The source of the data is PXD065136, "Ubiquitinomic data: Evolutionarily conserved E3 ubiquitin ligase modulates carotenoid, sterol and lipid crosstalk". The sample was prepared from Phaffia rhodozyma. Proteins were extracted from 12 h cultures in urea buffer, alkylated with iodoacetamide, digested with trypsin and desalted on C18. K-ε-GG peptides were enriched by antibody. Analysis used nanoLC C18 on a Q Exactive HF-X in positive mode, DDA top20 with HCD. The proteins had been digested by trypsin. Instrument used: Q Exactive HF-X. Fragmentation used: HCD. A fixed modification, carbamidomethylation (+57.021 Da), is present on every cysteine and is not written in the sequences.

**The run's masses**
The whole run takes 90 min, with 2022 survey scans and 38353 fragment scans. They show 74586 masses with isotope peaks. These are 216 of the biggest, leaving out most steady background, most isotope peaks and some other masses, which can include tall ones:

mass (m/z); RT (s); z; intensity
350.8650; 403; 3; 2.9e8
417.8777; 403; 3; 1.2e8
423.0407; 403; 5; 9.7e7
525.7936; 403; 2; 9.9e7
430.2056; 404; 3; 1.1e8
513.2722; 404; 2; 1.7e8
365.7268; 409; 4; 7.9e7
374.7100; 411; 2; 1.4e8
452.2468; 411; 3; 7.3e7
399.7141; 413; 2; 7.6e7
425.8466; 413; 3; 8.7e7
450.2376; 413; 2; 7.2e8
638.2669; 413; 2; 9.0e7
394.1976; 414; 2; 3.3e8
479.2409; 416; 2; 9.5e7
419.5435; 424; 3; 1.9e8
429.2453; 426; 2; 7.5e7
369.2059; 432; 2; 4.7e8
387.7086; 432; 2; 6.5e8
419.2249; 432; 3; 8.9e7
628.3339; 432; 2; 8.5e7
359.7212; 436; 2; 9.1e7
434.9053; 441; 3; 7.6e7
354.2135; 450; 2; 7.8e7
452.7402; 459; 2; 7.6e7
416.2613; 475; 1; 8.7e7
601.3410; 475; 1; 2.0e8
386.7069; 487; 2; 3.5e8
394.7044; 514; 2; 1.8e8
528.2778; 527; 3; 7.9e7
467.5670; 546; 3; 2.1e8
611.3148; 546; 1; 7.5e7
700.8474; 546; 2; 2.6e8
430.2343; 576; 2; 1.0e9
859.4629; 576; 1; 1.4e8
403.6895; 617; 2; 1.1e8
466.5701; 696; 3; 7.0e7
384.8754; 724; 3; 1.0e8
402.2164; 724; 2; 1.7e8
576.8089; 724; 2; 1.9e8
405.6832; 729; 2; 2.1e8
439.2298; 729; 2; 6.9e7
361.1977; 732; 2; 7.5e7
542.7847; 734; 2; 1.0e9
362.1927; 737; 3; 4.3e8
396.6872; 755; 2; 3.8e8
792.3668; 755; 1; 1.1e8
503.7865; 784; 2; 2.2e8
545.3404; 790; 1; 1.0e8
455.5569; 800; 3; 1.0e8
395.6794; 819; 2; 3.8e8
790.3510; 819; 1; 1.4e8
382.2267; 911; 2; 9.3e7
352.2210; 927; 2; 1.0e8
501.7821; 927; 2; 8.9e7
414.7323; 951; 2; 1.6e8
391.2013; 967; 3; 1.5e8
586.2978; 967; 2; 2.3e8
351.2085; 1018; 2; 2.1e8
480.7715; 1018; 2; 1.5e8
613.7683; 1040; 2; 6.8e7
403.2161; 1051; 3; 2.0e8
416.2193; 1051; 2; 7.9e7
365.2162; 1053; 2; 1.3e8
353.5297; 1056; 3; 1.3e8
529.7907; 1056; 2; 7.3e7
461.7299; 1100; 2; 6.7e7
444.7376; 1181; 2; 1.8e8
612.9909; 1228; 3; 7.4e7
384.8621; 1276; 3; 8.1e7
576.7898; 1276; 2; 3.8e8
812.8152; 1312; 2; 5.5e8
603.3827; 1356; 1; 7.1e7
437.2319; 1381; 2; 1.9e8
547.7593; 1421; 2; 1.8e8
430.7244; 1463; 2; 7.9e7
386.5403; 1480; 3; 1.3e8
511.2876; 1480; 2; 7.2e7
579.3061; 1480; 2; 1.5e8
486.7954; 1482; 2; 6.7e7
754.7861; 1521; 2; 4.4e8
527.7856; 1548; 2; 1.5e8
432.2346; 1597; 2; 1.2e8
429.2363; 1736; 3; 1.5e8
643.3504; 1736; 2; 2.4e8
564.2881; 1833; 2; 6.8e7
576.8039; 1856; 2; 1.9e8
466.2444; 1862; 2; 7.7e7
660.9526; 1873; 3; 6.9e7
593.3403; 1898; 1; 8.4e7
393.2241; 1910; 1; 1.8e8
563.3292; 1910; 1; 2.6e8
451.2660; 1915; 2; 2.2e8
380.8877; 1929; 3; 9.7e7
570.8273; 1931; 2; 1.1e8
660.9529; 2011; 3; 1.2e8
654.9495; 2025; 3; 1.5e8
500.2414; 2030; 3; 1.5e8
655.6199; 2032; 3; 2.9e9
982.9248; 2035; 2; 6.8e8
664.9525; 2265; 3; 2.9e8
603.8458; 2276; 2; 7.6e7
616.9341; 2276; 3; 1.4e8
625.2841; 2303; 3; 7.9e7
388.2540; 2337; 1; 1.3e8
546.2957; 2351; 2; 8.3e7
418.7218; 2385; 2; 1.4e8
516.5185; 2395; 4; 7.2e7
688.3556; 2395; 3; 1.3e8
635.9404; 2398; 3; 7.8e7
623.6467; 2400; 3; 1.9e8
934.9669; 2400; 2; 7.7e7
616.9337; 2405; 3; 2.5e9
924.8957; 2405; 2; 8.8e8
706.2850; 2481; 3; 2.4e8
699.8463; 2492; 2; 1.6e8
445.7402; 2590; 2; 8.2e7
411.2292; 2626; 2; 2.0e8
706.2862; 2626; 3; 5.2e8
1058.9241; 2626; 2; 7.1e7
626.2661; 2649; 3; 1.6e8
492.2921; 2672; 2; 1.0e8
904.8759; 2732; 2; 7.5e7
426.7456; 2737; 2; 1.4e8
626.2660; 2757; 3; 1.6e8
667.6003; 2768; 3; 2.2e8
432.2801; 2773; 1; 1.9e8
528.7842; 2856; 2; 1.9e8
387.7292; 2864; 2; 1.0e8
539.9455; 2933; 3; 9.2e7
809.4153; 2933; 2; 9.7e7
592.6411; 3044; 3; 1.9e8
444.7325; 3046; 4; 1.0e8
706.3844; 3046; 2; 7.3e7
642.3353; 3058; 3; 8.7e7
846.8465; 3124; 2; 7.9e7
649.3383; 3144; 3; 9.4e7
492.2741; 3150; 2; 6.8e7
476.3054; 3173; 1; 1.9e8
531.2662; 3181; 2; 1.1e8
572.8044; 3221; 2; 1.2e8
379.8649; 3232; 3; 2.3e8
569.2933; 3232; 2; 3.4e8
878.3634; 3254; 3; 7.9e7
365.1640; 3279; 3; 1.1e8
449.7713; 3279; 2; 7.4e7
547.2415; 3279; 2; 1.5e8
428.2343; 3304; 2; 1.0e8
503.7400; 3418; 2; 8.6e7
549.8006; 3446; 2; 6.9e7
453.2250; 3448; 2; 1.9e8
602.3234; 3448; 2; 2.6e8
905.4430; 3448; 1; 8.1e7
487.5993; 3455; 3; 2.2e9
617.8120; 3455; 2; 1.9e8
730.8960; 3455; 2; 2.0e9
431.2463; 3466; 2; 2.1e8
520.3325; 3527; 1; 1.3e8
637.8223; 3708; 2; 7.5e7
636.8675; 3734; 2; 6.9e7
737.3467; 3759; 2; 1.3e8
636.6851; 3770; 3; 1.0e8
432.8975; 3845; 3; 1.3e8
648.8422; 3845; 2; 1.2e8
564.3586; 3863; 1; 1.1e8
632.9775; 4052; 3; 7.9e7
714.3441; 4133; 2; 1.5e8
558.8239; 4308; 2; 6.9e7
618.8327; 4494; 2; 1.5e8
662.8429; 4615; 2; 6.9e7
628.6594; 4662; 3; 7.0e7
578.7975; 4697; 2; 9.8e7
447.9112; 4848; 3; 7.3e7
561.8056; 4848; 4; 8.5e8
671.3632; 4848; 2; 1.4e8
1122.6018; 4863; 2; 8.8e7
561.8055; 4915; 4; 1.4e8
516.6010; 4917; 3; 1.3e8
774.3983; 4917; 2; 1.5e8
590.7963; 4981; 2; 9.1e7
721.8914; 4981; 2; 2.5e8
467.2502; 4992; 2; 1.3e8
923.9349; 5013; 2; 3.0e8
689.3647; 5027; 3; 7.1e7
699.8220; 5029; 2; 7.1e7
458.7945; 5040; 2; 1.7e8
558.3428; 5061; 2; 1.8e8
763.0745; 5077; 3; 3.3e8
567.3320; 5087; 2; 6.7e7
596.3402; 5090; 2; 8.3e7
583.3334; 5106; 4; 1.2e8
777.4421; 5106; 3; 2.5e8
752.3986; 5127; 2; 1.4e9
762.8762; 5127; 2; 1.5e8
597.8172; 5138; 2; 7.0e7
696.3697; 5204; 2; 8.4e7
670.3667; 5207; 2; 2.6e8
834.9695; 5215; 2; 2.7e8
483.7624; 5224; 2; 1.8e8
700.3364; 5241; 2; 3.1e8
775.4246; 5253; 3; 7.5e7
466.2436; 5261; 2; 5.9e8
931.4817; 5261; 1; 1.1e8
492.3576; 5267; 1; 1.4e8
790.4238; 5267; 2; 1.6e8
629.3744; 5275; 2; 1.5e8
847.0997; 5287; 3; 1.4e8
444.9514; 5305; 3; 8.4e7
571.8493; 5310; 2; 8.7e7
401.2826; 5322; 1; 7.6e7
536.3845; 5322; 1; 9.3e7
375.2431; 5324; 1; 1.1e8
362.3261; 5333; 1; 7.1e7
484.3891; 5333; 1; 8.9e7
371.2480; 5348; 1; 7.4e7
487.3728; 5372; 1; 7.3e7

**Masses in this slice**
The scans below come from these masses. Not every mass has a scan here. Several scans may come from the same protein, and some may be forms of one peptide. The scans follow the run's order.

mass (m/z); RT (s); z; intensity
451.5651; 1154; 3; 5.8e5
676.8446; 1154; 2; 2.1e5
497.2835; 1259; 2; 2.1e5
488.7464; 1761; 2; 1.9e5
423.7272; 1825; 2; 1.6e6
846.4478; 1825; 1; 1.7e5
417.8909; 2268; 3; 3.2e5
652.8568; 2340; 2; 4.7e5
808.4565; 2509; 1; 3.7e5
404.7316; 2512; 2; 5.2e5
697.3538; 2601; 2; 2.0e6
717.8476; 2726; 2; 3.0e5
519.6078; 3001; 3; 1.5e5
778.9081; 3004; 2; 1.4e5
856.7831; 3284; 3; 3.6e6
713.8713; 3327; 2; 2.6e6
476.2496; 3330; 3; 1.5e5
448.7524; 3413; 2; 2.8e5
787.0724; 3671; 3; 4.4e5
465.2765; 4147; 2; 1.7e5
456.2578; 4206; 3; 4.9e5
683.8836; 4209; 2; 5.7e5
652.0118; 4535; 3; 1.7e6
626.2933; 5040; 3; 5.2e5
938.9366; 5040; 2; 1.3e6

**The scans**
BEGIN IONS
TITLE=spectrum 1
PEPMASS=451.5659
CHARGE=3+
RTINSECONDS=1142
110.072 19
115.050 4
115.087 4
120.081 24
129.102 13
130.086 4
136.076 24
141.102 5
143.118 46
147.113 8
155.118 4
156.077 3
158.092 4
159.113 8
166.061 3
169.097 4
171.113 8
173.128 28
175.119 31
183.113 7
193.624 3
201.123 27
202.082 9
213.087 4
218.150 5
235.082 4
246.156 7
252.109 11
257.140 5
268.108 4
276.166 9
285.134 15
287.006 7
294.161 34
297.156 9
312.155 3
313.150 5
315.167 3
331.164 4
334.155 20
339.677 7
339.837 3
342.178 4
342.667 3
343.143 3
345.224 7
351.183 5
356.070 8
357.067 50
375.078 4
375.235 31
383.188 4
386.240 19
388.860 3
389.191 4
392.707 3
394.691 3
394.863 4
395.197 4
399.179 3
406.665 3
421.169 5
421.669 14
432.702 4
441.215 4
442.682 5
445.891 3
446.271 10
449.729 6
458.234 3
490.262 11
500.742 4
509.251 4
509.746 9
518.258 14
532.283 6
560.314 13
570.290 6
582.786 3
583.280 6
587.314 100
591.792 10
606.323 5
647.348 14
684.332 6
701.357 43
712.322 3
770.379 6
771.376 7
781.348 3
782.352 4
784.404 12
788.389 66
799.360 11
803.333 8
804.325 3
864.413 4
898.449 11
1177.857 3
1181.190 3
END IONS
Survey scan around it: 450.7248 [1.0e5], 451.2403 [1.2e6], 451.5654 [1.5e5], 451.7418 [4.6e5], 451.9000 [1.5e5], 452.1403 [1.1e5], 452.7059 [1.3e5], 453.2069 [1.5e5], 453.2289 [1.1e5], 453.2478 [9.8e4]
Ranked matches:
1. GLFHNHSNTVAR (prob. 0.99)
Fragment assignments:
Imm-H: 110.072
Imm-F: 120.081
a2: 143.118
y1-NH3: 158.092
b2: 171.113
y1: 175.119
y2: 246.156
internal-NTV-H2O: 297.156
internal-NTV: 315.167
y3: 345.224
y7++: 392.707
y10+++: 394.863
y10+++ M+1: 395.197
internal-FHN: 399.179
y8-NH3++: 441.215
parent-NH3+++: 445.891
y4: 446.271
y8++: 449.729
y9-H2O++: 509.251
y9-NH3++: 509.746
y9++: 518.258
y5: 560.314
y10-H2O++: 582.786
y10-NH3++: 583.280
y10++: 591.792
y6: 647.348
y7: 784.404
y8: 898.449

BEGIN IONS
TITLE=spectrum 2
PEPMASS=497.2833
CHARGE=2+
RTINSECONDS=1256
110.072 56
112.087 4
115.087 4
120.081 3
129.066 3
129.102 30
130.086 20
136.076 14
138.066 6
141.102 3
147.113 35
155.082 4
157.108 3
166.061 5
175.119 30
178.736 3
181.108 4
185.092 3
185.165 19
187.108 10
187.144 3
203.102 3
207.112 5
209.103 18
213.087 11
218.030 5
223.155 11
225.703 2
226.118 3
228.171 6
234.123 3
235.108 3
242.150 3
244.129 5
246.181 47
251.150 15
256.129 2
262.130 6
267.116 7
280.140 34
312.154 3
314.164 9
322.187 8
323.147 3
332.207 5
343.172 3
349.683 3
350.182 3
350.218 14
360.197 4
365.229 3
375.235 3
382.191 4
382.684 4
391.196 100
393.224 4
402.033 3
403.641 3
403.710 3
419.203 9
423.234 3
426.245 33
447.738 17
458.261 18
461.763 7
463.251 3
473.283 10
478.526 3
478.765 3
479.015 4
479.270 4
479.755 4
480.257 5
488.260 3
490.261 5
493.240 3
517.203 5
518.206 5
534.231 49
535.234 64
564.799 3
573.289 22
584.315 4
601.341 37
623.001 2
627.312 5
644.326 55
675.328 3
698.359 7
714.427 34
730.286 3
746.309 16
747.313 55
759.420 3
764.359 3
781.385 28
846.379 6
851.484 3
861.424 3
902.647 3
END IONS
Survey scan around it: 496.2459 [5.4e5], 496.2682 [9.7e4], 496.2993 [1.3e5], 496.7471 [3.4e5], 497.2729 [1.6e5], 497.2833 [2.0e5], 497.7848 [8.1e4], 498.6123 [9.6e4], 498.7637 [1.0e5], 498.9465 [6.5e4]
Ranked matches:
1. AAHIQINAR (prob. 0.99)
Fragment assignments:
Imm-H: 110.072
Imm-R-NH3: 112.087
a2: 115.087
y1-H2O: 157.108
y1: 175.119
b3-H2O: 262.130
b3: 280.140
internal-AHI: 322.187
y3-NH3: 343.172
y3: 360.197
a4: 365.229
b4: 393.224
y7++: 426.245
y8++: 461.763
y4: 473.283
y5-NH3: 584.315
y5: 601.341
y6: 714.427
y7: 851.484

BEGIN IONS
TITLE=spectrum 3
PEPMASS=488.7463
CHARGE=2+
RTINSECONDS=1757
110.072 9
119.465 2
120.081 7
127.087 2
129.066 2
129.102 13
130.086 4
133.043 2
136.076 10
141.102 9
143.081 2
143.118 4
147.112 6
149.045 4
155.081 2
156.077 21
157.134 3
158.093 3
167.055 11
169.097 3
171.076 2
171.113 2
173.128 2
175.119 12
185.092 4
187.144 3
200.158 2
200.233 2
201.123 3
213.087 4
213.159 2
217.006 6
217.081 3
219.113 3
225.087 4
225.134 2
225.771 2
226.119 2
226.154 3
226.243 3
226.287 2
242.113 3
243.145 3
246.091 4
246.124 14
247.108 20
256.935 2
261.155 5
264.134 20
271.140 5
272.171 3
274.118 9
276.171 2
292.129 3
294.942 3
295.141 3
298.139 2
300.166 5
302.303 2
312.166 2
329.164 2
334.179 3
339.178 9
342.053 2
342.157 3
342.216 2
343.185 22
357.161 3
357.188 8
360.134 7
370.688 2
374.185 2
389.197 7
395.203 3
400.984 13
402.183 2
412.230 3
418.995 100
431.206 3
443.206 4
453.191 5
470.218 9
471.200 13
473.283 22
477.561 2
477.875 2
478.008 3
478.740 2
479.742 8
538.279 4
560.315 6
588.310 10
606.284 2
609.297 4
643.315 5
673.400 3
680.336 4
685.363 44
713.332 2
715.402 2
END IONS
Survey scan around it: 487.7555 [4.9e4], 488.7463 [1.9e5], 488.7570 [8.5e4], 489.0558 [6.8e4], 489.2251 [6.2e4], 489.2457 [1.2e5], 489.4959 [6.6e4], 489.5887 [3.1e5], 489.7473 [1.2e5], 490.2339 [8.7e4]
Ranked matches:
1. QYPDGGIAR (prob. 0.55)
Fragment assignments:
Imm-Y: 136.076
y1-NH3: 158.093
y1: 175.119
a2: 264.134
b2-H2O: 274.118
b2: 292.129
y7-H2O++: 334.179
y3-NH3: 342.216
y7++: 343.185
y5: 473.283
parent-H2O++: 479.742
y6: 588.310
y7: 685.363
b7-H2O: 713.332

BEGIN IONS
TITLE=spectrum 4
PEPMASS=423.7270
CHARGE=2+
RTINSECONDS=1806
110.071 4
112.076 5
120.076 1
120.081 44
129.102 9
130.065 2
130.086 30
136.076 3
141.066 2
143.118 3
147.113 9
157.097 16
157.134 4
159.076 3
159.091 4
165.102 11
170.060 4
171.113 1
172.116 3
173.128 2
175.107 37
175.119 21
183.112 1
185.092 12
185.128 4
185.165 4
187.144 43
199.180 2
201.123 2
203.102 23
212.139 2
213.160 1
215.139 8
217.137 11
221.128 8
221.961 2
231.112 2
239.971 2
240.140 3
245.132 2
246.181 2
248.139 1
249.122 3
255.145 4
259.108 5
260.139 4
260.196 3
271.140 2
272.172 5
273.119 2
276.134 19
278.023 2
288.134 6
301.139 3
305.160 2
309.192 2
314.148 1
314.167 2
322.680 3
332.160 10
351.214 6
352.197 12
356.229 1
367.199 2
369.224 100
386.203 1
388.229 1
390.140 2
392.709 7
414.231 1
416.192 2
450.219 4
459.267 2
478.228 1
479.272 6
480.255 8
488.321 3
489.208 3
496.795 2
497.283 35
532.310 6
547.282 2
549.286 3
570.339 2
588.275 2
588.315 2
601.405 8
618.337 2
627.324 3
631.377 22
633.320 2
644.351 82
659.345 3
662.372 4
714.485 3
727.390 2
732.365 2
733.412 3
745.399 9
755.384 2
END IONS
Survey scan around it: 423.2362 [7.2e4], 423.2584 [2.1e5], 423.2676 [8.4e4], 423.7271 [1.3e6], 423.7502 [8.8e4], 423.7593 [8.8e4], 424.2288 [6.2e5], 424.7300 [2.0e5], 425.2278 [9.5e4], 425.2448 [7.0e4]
Ranked matches:
1. TTFQPPR (prob. 0.99)
Fragment assignments:
Imm-F: 120.081
a2: 175.107
y1: 175.119
b2-H2O: 185.092
b2: 203.102
internal-TF-CO: 221.128
internal-TF-H2O: 231.112
internal-FQ-CO: 248.139
internal-TF: 249.122
y2-NH3: 255.145
y2: 272.172
internal-FQ: 276.134
y5-NH3++: 314.167
y5++: 322.680
b3-H2O: 332.160
y3-H2O: 351.214
y3-NH3: 352.197
y3: 369.224
b4: 478.228
y4-H2O: 479.272
y4-NH3: 480.255
y4: 497.283
y5-NH3: 627.324
y5: 644.351
y6-H2O: 727.390
y6: 745.399

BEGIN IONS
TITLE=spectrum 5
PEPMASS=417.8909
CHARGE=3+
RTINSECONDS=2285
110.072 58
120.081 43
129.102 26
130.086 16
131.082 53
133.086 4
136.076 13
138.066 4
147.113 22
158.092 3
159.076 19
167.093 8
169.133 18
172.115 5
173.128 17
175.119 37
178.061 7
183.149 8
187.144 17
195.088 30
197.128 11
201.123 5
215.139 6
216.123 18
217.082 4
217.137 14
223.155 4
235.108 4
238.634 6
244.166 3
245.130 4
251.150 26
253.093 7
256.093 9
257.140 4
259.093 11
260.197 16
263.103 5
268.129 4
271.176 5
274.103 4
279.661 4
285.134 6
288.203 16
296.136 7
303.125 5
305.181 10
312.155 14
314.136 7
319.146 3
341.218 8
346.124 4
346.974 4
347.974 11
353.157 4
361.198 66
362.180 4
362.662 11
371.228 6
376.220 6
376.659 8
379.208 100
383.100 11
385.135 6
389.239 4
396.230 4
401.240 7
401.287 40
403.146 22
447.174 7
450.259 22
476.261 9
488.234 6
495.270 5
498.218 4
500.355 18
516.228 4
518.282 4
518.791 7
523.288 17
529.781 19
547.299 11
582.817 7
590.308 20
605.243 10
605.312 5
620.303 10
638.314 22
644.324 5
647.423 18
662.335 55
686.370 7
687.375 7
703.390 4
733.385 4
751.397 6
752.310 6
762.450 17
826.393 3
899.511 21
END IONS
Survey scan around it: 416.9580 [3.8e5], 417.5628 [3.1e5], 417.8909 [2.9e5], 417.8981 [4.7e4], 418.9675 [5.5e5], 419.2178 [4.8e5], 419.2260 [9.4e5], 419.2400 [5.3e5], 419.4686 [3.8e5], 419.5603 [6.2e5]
Ranked matches:
1. SAGHHDFVIIR (prob. 0.99)
Fragment assignments:
Imm-H: 110.072
Imm-F: 120.081
a2: 131.082
y1-NH3: 158.092
b2: 159.076
y1: 175.119
y2-NH3: 271.176
y2: 288.203
b6++: 303.125
b4: 353.157
b7++: 376.659
y3: 401.287
internal-GHHD: 447.174
y7++: 450.259
y4: 500.355
y8++: 518.791
y9++: 547.299
y10++: 582.817
b6: 605.243
y5: 647.423
b7: 752.310
y6: 762.450
y7: 899.511

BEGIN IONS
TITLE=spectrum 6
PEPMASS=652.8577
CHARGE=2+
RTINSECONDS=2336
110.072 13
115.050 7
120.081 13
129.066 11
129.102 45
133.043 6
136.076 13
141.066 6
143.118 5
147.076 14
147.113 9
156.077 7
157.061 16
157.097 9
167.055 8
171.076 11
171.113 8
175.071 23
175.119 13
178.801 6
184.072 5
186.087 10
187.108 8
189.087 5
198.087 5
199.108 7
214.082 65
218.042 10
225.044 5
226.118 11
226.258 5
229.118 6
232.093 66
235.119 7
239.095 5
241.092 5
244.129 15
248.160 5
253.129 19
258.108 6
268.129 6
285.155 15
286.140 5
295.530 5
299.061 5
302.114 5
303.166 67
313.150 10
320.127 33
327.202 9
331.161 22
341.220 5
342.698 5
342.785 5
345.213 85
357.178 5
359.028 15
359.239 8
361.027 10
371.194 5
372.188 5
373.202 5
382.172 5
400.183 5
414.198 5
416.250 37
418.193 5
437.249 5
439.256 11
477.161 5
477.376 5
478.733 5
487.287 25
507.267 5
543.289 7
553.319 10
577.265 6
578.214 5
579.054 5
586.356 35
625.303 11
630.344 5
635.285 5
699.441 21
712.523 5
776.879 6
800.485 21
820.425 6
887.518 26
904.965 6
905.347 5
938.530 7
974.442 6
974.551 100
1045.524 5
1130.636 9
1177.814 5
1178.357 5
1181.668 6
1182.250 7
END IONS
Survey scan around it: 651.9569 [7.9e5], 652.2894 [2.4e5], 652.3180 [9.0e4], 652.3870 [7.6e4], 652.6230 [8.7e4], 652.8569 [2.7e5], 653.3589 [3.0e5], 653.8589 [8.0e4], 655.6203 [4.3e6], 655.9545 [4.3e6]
Ranked matches:
1. SSGVSSTIVAAPTK (prob. 0.99)
Fragment assignments:
y1-H2O: 129.102
internal-VA-CO: 143.118
a2: 147.076
y1: 147.113
b2-H2O: 157.061
internal-GV: 157.097
internal-ST-H2O: 171.076
internal-VA: 171.113
b2: 175.071
internal-VS: 187.108
internal-ST: 189.087
internal-PT: 199.108
b3-H2O: 214.082
internal-SGV-H2O: 226.118
b3: 232.093
internal-SGV: 244.129
y2: 248.160
a4: 303.166
b4-H2O: 313.150
y3-H2O: 327.202
b4: 331.161
y7-H2O++: 341.220
y3: 345.213
b5-H2O: 400.183
y4: 416.250
b5: 418.193
y5: 487.287
y6: 586.356
y7: 699.441
y8: 800.485
y9: 887.518
y10: 974.551
y12: 1130.636

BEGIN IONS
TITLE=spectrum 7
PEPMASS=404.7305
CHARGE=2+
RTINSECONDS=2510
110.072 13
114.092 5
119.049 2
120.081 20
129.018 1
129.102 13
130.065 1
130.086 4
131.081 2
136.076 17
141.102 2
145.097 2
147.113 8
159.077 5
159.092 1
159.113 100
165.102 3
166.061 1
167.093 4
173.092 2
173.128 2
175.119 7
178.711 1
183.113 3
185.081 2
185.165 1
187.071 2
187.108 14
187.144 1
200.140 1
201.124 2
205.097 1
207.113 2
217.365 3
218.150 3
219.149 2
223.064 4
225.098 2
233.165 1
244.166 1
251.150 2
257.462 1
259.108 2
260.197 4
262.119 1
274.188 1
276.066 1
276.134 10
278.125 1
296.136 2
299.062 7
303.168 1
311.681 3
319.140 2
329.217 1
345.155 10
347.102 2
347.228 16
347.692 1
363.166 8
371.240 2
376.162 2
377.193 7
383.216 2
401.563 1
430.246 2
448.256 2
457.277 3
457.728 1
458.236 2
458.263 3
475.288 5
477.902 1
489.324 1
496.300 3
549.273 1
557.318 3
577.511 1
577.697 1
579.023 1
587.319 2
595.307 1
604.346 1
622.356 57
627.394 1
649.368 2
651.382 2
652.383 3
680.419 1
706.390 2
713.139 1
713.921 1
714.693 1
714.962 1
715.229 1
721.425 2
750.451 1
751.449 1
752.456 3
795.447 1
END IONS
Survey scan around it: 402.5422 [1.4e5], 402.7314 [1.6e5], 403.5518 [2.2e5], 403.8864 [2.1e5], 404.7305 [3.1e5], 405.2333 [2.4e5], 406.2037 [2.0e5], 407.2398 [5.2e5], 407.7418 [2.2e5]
Ranked matches:
1. SVFQSIK (prob. 0.99)
Fragment assignments:
Imm-F: 120.081
y1-H2O: 129.102
y1-NH3: 130.086
y1: 147.113
a2: 159.113
internal-SI-CO: 173.128
internal-SI-H2O: 183.113
b2: 187.108
internal-SI: 201.124
y2: 260.197
internal-FQ: 276.134
y5-NH3++: 303.168
y5++: 311.681
y3-H2O: 329.217
internal-FQS-H2O: 345.155
y3: 347.228
internal-FQS: 363.166
y4-H2O: 457.277
y4-NH3: 458.263
y4: 475.288
b5: 549.273
y5-H2O: 604.346
y5: 622.356
y6: 721.425

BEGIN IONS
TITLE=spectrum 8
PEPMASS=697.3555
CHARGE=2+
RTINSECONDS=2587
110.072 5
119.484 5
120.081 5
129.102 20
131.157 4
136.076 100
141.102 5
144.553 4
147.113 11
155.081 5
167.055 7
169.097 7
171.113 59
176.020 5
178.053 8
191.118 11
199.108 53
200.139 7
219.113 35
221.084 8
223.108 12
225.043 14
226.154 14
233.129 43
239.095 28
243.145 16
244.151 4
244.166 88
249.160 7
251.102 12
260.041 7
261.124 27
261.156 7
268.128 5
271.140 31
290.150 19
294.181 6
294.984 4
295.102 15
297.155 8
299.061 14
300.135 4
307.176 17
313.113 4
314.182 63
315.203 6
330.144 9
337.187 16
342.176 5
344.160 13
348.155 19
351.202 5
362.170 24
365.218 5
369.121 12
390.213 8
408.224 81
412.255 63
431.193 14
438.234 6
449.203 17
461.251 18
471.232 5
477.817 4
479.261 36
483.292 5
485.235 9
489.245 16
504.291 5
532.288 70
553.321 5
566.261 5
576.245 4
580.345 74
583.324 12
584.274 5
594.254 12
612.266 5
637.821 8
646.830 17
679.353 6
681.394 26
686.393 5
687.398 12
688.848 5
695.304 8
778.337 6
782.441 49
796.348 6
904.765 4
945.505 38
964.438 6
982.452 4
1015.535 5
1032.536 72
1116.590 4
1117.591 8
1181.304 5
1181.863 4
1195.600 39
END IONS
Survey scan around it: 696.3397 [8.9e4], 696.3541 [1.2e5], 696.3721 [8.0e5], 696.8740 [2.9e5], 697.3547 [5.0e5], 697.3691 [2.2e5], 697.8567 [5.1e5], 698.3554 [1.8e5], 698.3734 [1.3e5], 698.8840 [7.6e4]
Ranked matches:
1. TPYSYTTPAPAPK (prob. 0.99)
Fragment assignments:
y1-H2O: 129.102
Imm-Y: 136.076
internal-PA-CO: 141.102
y1: 147.113
internal-PA: 169.097
a2: 171.113
b2: 199.108
internal-YS-CO: 223.108
y2-H2O: 226.154
internal-PY-CO: 233.129
y2: 244.166
internal-YS: 251.102
internal-PY: 261.124
y3: 315.203
internal-PYS-H2O: 330.144
internal-PAPA: 337.187
b3-H2O: 344.160
internal-PYS: 348.155
b3: 362.170
y4: 412.255
b4-H2O: 431.193
b4: 449.203
y5: 483.292
y6: 580.345
a5: 584.274
b5-H2O: 594.254
b5: 612.266
y12-H2O++: 637.821
y12++: 646.830
y7: 681.394
b6-H2O: 695.304
y8: 782.441
b7-H2O: 796.348
y9: 945.505
b9-H2O: 964.438
b9: 982.452
y10: 1032.536
y11: 1195.600

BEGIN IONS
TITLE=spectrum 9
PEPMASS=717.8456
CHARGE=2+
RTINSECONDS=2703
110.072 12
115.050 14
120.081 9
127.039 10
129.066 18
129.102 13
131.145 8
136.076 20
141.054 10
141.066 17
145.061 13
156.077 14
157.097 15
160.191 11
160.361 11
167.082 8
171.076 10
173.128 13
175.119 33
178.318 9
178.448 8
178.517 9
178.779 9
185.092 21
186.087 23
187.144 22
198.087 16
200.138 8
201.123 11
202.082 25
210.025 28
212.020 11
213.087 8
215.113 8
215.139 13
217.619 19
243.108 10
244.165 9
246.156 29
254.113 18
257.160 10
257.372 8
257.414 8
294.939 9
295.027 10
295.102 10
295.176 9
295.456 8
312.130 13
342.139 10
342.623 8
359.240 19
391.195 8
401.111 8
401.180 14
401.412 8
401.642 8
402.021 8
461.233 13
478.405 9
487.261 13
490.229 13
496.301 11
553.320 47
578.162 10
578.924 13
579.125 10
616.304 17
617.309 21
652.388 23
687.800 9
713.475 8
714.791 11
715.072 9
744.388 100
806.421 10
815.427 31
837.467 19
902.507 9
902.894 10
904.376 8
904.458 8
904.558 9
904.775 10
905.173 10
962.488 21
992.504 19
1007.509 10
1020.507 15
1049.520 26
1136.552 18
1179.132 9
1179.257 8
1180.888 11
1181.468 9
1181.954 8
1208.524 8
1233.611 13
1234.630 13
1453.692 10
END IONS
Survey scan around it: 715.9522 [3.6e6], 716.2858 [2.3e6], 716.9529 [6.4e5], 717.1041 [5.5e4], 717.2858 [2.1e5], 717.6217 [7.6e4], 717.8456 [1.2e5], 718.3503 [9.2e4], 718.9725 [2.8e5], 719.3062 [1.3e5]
Ranked matches:
1. SNPSSFAPSVGEGAK (prob. 0.99)
Fragment assignments:
Imm-F: 120.081
y1-H2O: 129.102
y2-H2O: 200.138
y2-NH3: 201.123
b2: 202.082
y3-H2O: 257.160
y5: 461.233
internal-PSSFA: 490.229
y13++: 617.309
y8: 744.388
y9: 815.427
y10: 962.488
y11: 1049.520
y12: 1136.552
y13: 1233.611

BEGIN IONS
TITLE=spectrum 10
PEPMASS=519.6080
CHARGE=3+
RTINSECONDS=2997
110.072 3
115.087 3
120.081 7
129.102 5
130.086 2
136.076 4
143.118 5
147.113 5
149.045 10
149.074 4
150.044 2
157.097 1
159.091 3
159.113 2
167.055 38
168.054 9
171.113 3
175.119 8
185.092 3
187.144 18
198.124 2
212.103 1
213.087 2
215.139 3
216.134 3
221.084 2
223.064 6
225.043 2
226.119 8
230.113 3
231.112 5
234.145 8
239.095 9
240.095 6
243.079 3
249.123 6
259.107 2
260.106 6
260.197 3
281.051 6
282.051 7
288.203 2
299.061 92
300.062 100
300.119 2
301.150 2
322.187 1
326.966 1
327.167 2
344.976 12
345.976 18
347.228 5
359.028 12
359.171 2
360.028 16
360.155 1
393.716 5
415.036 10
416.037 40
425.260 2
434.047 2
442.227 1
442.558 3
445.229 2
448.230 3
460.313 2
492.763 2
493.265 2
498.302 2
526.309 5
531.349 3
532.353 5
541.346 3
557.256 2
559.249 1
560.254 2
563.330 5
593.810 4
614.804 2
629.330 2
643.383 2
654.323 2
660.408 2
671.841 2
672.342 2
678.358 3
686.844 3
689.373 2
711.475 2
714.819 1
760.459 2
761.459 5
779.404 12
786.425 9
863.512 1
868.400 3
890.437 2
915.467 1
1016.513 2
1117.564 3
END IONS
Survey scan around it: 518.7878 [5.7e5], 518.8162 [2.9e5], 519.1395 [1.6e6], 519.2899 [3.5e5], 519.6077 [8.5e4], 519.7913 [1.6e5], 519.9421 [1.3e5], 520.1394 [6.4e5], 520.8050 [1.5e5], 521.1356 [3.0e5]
Ranked matches:
1. TIPQTTEPYTHLR (prob. 0.90)
Fragment assignments:
Imm-H: 110.072
Imm-Y: 136.076
y1: 175.119
a2: 187.144
b2: 215.139
y2: 288.203
y6++: 393.716
y3: 425.260
y11+++: 448.230
y4: 526.309
y10-NH3++: 614.804
y11++: 671.841
y5-NH3: 672.342
y5: 689.373
y6: 786.425
y7: 915.467
y8: 1016.513
y9: 1117.564

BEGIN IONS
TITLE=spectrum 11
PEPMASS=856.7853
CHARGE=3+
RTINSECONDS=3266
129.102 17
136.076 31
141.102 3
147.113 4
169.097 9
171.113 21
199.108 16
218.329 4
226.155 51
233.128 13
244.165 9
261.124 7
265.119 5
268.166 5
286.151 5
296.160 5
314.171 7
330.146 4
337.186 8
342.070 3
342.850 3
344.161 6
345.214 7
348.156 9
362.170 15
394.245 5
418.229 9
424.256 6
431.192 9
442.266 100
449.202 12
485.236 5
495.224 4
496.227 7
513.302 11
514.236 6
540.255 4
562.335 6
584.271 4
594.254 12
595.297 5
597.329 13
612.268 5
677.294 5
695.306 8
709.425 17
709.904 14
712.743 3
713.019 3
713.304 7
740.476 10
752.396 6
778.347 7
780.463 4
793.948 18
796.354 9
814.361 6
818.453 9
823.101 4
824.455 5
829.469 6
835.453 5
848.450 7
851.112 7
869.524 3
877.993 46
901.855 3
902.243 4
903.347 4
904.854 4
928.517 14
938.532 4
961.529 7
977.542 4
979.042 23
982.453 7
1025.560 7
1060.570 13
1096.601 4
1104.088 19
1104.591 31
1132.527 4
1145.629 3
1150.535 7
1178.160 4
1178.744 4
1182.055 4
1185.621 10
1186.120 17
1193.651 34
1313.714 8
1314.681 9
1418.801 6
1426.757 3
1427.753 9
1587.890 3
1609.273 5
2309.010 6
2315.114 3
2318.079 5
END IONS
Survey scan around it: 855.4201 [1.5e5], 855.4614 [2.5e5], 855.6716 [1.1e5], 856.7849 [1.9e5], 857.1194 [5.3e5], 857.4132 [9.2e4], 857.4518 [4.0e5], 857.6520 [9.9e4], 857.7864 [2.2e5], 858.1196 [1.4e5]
Compared with scan 8, the neutral mass is about 1174.64 Da heavier. Shared peaks include scan 8's b2, b3, b4, b5, b9 and y1. Moved by the same mass: scan 8's y2 to 1418.801 (y15 here).
Ranked matches:
1. TPYSYTTPAPAPKPASSAAPVAPPTK (prob. 0.98)
Fragment assignments:
y1-H2O: 129.102
Imm-Y: 136.076
internal-PA-CO: 141.102
y1: 147.113
internal-PA: 169.097
a2: 171.113
b2: 199.108
internal-PK: 226.155
internal-PY-CO: 233.128
internal-PY: 261.124
internal-YT: 265.119
internal-APV: 268.166
internal-PPT: 296.160
internal-PYS-H2O: 330.146
internal-PAPA: 337.186
b3-H2O: 344.161
y3: 345.214
internal-PYS: 348.156
b3: 362.170
internal-PAPK: 394.245
y4-H2O: 424.256
b4-H2O: 431.192
y4: 442.266
b4: 449.202
internal-PASSAA: 485.236
y5: 513.302
internal-PAPAPK: 562.335
a5: 584.271
b5-H2O: 594.254
y13++: 597.329
b5: 612.268
b6-H2O: 695.306
y7: 709.425
y15++: 709.904
y8: 780.463
y17++: 793.948
b7-H2O: 796.354
b7: 814.361
y25+++: 823.101
y18++: 829.469
parent-NH3+++: 851.112
y19++: 877.993
y20++: 928.517
y10: 938.532
y21++: 979.042
b9: 982.453
y11: 1025.560
y22++: 1060.570
y12: 1096.601
y23++: 1104.088
y23++ M+1: 1104.591
b11-H2O: 1132.527
b11: 1150.535
y24++: 1185.621
y24++ M+1: 1186.120
y13: 1193.651
y15: 1418.801

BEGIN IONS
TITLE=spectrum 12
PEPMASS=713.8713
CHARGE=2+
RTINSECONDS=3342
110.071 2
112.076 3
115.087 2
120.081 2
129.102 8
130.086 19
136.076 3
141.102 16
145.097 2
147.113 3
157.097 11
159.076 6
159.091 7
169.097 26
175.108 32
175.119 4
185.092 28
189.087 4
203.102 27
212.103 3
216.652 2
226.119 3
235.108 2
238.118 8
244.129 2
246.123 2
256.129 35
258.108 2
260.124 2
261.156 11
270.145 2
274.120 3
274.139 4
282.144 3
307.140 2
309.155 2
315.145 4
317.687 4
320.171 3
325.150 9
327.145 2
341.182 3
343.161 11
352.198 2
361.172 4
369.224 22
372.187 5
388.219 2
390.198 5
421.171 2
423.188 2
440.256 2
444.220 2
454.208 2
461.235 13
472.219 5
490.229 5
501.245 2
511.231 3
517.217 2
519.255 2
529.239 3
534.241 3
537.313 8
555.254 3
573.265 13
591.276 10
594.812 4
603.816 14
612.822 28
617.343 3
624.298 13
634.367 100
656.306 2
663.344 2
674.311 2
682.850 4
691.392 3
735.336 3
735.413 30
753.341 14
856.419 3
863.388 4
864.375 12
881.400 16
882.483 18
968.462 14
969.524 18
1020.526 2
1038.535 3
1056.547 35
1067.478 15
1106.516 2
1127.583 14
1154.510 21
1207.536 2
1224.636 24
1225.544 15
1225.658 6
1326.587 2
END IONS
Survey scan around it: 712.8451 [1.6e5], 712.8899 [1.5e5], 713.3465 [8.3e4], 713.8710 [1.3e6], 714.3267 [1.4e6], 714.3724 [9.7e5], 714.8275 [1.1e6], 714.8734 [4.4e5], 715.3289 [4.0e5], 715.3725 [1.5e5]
Ranked matches:
1. TTPASSFTPPAPPR (prob. 0.99)
Fragment assignments:
Imm-F: 120.081
internal-PA-CO: 141.102
internal-AS: 159.076
internal-PA: 169.097
a2: 175.108
y1: 175.119
b2-H2O: 185.092
b2: 203.102
internal-SF: 235.108
internal-PAS-H2O: 238.118
internal-PAS: 256.129
internal-TPA: 270.145
b3-H2O: 282.144
internal-PASS: 343.161
y3-NH3: 352.198
y3: 369.224
internal-SSFT: 423.188
y4: 440.256
internal-PASSF: 490.229
y5: 537.313
internal-PASSFT: 591.276
y12-H2O++: 603.816
y12++: 612.822
y6-NH3: 617.343
y6: 634.367
y13++: 663.344
b7-H2O: 674.311
y7: 735.413
y8: 882.483
y9: 969.524
y10-H2O: 1038.535
y10: 1056.547
y11: 1127.583
y12: 1224.636
Further peaks fit a co-eluting peptide: TTASWQEYAENK, charge 2, m/z 714.33; its peaks: y1 147.113, y2 261.156, b3 274.139, b4 361.172, y3 390.198, y4 461.235, y5 624.298, y6 753.341, y7 881.400, y8 1067.478, y9 1154.510, y10 1225.544, y11 1326.587

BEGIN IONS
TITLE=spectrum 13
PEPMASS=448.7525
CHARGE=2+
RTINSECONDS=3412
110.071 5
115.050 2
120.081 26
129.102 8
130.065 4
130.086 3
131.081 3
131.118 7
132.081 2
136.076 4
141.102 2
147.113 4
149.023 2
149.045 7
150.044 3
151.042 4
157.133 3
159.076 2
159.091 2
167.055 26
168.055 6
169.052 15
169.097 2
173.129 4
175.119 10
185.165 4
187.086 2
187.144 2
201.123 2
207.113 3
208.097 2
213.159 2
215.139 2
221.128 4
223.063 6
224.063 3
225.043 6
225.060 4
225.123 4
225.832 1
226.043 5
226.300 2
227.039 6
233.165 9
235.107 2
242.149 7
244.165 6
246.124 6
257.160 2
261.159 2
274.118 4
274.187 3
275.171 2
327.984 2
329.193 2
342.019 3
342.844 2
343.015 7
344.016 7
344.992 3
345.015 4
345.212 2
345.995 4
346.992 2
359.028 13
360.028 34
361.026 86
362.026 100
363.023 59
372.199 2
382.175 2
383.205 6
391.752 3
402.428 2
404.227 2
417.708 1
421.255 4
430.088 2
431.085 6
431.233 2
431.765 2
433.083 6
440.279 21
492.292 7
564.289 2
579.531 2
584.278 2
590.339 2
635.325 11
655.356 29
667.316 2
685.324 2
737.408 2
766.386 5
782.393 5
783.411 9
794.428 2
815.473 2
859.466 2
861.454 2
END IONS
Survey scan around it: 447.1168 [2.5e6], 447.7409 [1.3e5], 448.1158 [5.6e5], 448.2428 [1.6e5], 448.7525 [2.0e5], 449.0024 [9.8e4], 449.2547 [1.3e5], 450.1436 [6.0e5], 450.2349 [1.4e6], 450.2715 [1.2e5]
Ranked matches:
1. IQYAFVR (prob. 0.99)
Fragment assignments:
Imm-F: 120.081
Imm-Y: 136.076
y1: 175.119
b2-NH3: 225.123
b2: 242.149
y2-NH3: 257.160
y2: 274.187
y3-NH3: 404.227
y3: 421.255
y4: 492.292
y5: 655.356
y6-NH3: 766.386
y6: 783.411

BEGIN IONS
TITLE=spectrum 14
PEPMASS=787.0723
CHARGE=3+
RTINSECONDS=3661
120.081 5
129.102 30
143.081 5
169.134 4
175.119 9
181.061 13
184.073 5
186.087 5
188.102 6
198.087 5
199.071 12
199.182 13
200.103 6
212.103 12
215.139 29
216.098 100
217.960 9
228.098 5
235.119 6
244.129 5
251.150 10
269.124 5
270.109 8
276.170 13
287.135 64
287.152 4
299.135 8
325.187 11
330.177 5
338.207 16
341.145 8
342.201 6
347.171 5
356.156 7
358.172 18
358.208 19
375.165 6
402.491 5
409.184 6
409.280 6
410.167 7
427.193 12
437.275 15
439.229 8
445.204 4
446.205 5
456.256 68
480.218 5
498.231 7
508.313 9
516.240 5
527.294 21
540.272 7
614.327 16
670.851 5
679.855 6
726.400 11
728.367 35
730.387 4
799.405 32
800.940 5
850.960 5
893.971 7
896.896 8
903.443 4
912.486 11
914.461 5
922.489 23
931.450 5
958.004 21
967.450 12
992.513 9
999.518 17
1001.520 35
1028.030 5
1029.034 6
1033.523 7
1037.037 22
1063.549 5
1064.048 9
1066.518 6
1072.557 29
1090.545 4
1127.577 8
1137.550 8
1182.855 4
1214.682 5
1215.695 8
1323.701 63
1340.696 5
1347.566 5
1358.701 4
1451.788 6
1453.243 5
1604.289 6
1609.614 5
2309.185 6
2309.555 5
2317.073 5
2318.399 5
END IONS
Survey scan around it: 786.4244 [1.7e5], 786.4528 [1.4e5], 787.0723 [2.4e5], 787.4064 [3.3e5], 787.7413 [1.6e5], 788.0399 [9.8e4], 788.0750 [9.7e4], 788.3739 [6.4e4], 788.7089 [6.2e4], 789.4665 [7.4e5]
Ranked matches:
1. SQAASAGSTFKPVQSLANSAPPSR (prob. 0.99)
Fragment assignments:
Imm-F: 120.081
internal-AA: 143.081
y1: 175.119
internal-AN: 186.087
a2: 188.102
b2-H2O: 198.087
b2-NH3: 199.071
internal-QA: 200.103
b2: 216.098
b3-H2O: 269.124
b3-NH3: 270.109
internal-FK: 276.170
b3: 287.135
internal-PVQ: 325.187
a4: 330.177
b4-NH3: 341.145
b4: 358.172
b5-H2O: 427.193
y4-NH3: 439.229
b5: 445.204
y4: 456.256
b6-H2O: 498.231
b6: 516.240
y5: 527.294
y6: 614.327
y14++: 726.400
y7: 728.367
y8: 799.405
y17++: 893.971
y9: 912.486
y18++: 922.489
y19++: 958.004
y20-H2O++: 992.513
y10: 999.518
y20++: 1001.520
y21-H2O++: 1028.030
y21++: 1037.037
y22-H2O++: 1063.549
y22-NH3++: 1064.048
y22++: 1072.557
y11: 1127.577
y13: 1323.701
y14: 1451.788

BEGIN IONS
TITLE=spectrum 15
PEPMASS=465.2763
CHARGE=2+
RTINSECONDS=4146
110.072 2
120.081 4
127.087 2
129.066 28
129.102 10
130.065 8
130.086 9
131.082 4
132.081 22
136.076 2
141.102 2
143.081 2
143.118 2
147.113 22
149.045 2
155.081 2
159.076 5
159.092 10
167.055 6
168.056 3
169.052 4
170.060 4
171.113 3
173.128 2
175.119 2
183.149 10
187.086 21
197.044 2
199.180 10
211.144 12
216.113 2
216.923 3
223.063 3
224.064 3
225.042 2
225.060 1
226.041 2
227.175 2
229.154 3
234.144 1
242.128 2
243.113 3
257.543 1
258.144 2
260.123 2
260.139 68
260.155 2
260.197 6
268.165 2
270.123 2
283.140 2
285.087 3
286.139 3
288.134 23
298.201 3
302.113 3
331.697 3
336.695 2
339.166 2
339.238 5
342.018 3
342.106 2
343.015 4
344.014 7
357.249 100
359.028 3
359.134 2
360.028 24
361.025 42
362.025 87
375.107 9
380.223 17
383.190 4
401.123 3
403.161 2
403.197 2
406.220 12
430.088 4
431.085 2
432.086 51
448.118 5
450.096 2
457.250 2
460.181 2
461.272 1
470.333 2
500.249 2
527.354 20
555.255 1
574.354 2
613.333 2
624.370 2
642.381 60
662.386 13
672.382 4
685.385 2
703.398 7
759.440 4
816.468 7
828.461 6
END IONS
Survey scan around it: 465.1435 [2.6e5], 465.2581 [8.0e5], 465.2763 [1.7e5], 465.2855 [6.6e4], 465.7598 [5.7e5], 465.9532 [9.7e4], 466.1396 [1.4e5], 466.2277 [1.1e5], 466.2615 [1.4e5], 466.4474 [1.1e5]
Ranked matches:
1. LGPPSAFLK (prob. 0.90)
Fragment assignments:
Imm-F: 120.081
y1-H2O: 129.102
y1-NH3: 130.086
a2: 143.118
y1: 147.113
b2: 171.113
y2: 260.197
b3: 268.165
y6++: 331.697
y7++: 380.223
y4-NH3: 461.272
y6: 662.386
y7: 759.440
y8: 816.468
Further peaks fit a co-eluting peptide: TWDGIPLK, charge 2, m/z 465.26; its peaks: b2 288.134, y3 357.249, b3 403.161, b4 460.181, y4 470.333, y5 527.354, y6 642.381, y7 828.461

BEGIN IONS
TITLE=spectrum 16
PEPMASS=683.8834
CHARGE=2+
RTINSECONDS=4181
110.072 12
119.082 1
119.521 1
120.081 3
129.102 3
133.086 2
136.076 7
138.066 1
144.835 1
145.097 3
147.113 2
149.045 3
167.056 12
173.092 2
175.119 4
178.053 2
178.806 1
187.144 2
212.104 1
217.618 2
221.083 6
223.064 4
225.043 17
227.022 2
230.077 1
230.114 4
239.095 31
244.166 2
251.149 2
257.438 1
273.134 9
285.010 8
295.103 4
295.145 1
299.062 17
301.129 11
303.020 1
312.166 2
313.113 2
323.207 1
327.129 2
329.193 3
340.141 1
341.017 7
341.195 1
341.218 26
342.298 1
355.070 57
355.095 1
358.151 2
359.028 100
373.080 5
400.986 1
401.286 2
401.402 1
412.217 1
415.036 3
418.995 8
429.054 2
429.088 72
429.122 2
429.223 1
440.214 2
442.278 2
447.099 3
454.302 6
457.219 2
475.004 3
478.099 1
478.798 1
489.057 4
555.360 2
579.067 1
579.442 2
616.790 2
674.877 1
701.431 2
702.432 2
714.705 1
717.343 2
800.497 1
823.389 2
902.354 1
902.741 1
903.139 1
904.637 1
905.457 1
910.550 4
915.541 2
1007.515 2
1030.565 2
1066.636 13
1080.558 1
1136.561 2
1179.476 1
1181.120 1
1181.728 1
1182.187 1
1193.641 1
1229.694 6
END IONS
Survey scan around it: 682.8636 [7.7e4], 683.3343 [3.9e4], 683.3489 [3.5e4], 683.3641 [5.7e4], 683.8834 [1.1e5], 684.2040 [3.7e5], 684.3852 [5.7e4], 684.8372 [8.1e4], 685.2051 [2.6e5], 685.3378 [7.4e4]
Ranked matches:
1. HYGVGANLLLPGR (prob. 0.90)
Fragment assignments:
Imm-H: 110.072
Imm-Y: 136.076
y1: 175.119
a2: 273.134
b2: 301.129
y3-NH3: 312.166
y3: 329.193
b3-H2O: 340.141
b3: 358.151
a4: 429.223
y4: 442.278
b4: 457.219
y5: 555.360
parent-H2O++: 674.877
y9: 910.550
y11: 1066.636
y12: 1229.694

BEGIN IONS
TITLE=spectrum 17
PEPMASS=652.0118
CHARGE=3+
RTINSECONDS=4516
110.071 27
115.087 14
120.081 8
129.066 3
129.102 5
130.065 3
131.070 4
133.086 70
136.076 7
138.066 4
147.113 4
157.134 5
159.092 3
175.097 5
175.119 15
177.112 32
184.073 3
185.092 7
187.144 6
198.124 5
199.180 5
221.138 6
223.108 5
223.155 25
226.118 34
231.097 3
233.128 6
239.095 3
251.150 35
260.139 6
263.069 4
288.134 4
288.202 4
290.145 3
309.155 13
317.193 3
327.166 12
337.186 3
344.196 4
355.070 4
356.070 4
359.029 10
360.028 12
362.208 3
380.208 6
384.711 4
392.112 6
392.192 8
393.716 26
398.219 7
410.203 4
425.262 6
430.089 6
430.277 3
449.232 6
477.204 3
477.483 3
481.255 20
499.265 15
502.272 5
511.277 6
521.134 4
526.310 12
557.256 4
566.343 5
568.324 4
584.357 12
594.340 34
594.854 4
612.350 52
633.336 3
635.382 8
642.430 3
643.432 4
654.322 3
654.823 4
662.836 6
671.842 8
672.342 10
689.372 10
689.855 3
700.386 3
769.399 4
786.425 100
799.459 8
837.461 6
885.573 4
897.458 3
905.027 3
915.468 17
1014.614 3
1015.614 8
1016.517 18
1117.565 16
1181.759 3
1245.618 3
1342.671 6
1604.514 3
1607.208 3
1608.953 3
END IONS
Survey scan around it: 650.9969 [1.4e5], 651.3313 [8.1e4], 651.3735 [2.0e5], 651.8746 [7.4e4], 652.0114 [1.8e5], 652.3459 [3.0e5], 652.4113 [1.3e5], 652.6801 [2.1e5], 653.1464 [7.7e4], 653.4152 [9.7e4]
Compared with scan 10, this peptide measures about 397.21 Da heavier. The peaks in common include scan 10's y4, y5, y6, y6++, y7, y8, y9 and y11++. Shifted by that mass: that scan's b2 to 612.350 (b5 here).
Ranked matches:
1. HLFTIPQTTEPYTHLR (prob. 0.99)
Fragment assignments:
Imm-H: 110.071
Imm-F: 120.081
Imm-Y: 136.076
y1: 175.119
internal-PQ-CO: 198.124
a2: 223.155
internal-PQ: 226.118
internal-TE: 231.097
b2: 251.150
y2: 288.202
internal-PQT-H2O: 309.155
internal-PQT: 327.166
internal-LFT-H2O: 344.196
internal-LFT: 362.208
b3-H2O: 380.208
y6-H2O++: 384.711
y6++: 393.716
b3: 398.219
y3: 425.262
y7-H2O++: 449.232
b4-H2O: 481.255
b4: 499.265
b9-H2O++: 511.277
y4: 526.310
internal-PQTTE: 557.256
a5: 584.357
b5-H2O: 594.340
b5: 612.350
b11++: 633.336
y11-H2O++: 662.836
y11++: 671.842
y5-NH3: 672.342
y5: 689.372
y6-NH3: 769.399
y6: 786.425
b7: 837.461
y7-H2O: 897.458
y7: 915.468
y8: 1016.517
y9: 1117.565
y10: 1245.618
y11: 1342.671

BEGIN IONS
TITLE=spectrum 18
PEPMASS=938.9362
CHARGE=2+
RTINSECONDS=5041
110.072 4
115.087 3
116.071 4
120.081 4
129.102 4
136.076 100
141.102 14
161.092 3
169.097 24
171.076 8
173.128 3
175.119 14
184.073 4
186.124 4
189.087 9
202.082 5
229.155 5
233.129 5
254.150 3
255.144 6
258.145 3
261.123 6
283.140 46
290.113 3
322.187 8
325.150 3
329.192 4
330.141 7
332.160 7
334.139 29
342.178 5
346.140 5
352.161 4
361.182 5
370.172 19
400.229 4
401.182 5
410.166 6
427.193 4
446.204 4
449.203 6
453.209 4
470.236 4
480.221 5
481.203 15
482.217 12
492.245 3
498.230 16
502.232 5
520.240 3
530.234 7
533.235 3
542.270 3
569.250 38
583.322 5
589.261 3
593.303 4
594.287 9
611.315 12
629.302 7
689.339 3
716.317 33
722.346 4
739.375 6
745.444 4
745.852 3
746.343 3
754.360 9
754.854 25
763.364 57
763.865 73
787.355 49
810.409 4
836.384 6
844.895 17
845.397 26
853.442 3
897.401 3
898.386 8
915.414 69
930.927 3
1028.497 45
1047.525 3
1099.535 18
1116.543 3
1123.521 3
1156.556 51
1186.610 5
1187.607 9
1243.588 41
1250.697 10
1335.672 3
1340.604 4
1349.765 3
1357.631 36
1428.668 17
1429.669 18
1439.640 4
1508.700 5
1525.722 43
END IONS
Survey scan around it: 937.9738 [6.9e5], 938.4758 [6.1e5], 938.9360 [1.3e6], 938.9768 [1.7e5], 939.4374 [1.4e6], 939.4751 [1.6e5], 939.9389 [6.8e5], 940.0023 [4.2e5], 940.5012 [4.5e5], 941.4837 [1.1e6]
Ranked matches:
1. STYPANSGAIQAFSCFR (prob. 0.99)
Fragment assignments:
Imm-F: 120.081
Imm-Y: 136.076
internal-PA-CO: 141.102
a2: 161.092
internal-PA: 169.097
b2-H2O: 171.076
y1: 175.119
internal-NS-H2O: 184.073
b2: 189.087
internal-NS: 202.082
internal-YP-CO: 233.129
internal-YP: 261.123
internal-PAN: 283.140
y2: 322.187
internal-ANSG: 330.141
internal-YPA: 332.160
b3-H2O: 334.139
internal-PANS: 370.172
internal-PANSG: 427.193
internal-YPAN: 446.204
b4: 449.203
y3: 482.217
a5: 492.245
internal-PANSGA: 498.230
b5-H2O: 502.232
b5: 520.240
y4: 569.250
y5: 716.317
y14-H2O++: 754.360
y14-NH3++: 754.854
y14++: 763.364
y14++ M+1: 763.865
y6: 787.355
y15-NH3++: 836.384
y15++: 844.895
y15++ M+1: 845.397
y7-H2O: 897.401
y7-NH3: 898.386
y7: 915.414
y8: 1028.497
y9: 1099.535
y10: 1156.556
y11: 1243.588
y12-NH3: 1340.604
y12: 1357.631
y13: 1428.668
y13 M+1: 1429.669
y14-NH3: 1508.700
y14: 1525.722

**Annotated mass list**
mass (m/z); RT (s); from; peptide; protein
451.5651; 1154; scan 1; GLFHNHSNTVAR; Drebrins and related actin binding proteins (A0A0F7SLZ2)
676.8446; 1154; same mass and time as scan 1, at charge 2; GLFHNHSNTVAR; Drebrins and related actin binding proteins (A0A0F7SLZ2)
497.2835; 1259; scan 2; AAHIQINAR; Drebrins and related actin binding proteins (A0A0F7SLZ2)
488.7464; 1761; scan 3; QYPDGGIAR (uncertain); Allantoicase (A0A0F7SUX7), if the peptide is right
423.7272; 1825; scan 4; TTFQPPR; Drebrins and related actin binding proteins (A0A0F7SLZ2)
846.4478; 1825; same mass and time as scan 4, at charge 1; TTFQPPR; Drebrins and related actin binding proteins (A0A0F7SLZ2)
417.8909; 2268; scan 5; SAGHHDFVIIR; Allantoicase (A0A0F7SUX7)
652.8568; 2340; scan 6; SSGVSSTIVAAPTK; Drebrins and related actin binding proteins (A0A0F7SLZ2)
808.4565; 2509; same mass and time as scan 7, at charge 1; SVFQSIK; Drebrins and related actin binding proteins (A0A0F7SLZ2)
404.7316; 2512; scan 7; SVFQSIK; Drebrins and related actin binding proteins (A0A0F7SLZ2)
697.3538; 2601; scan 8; TPYSYTTPAPAPK; Drebrins and related actin binding proteins (A0A0F7SLZ2)
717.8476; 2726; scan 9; SNPSSFAPSVGEGAK; Drebrins and related actin binding proteins (A0A0F7SLZ2)
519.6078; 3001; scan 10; TIPQTTEPYTHLR; Allantoicase (A0A0F7SUX7)
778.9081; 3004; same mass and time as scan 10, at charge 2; TIPQTTEPYTHLR; Allantoicase (A0A0F7SUX7)
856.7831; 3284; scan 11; TPYSYTTPAPAPKPASSAAPVAPPTK; Drebrins and related actin binding proteins (A0A0F7SLZ2)
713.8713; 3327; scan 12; TTPASSFTPPAPPR; Drebrins and related actin binding proteins (A0A0F7SLZ2)
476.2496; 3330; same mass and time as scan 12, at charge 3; TTPASSFTPPAPPR; Drebrins and related actin binding proteins (A0A0F7SLZ2)
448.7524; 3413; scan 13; IQYAFVR; Drebrins and related actin binding proteins (A0A0F7SLZ2)
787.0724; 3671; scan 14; SQAASAGSTFKPVQSLANSAPPSR; Drebrins and related actin binding proteins (A0A0F7SLZ2)
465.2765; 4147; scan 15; LGPPSAFLK; Allantoicase (A0A0F7SUX7)
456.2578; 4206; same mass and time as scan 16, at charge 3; HYGVGANLLLPGR; Allantoicase (A0A0F7SUX7)
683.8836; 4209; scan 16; HYGVGANLLLPGR; Allantoicase (A0A0F7SUX7)
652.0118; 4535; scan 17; HLFTIPQTTEPYTHLR; Allantoicase (A0A0F7SUX7)
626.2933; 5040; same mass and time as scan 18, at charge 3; STYPANSGAIQAFSCFR; Allantoicase (A0A0F7SUX7)
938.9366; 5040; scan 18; STYPANSGAIQAFSCFR; Allantoicase (A0A0F7SUX7)

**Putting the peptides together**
- Scans 1, 2, 4, 6, 7, 8, 9, 11, 12, 13 and 14: 11 peptides of Drebrins and related actin binding proteins (A0A0F7SLZ2, Phaffia rhodozyma). These scans cover residues 60-66, 93-104, 108-116, 177-216, 240-254, 364-387, 464-477, 511-517 and 571-577 of its 749 residues.
- Scans 5, 10, 15, 16, 17 and 18: 6 peptides of Allantoicase (A0A0F7SUX7, Phaffia rhodozyma). These scans cover residues 84-92, 142-157, 211-223, 238-248 and 425-441 of its 576 residues. Scan 3 may belong here too.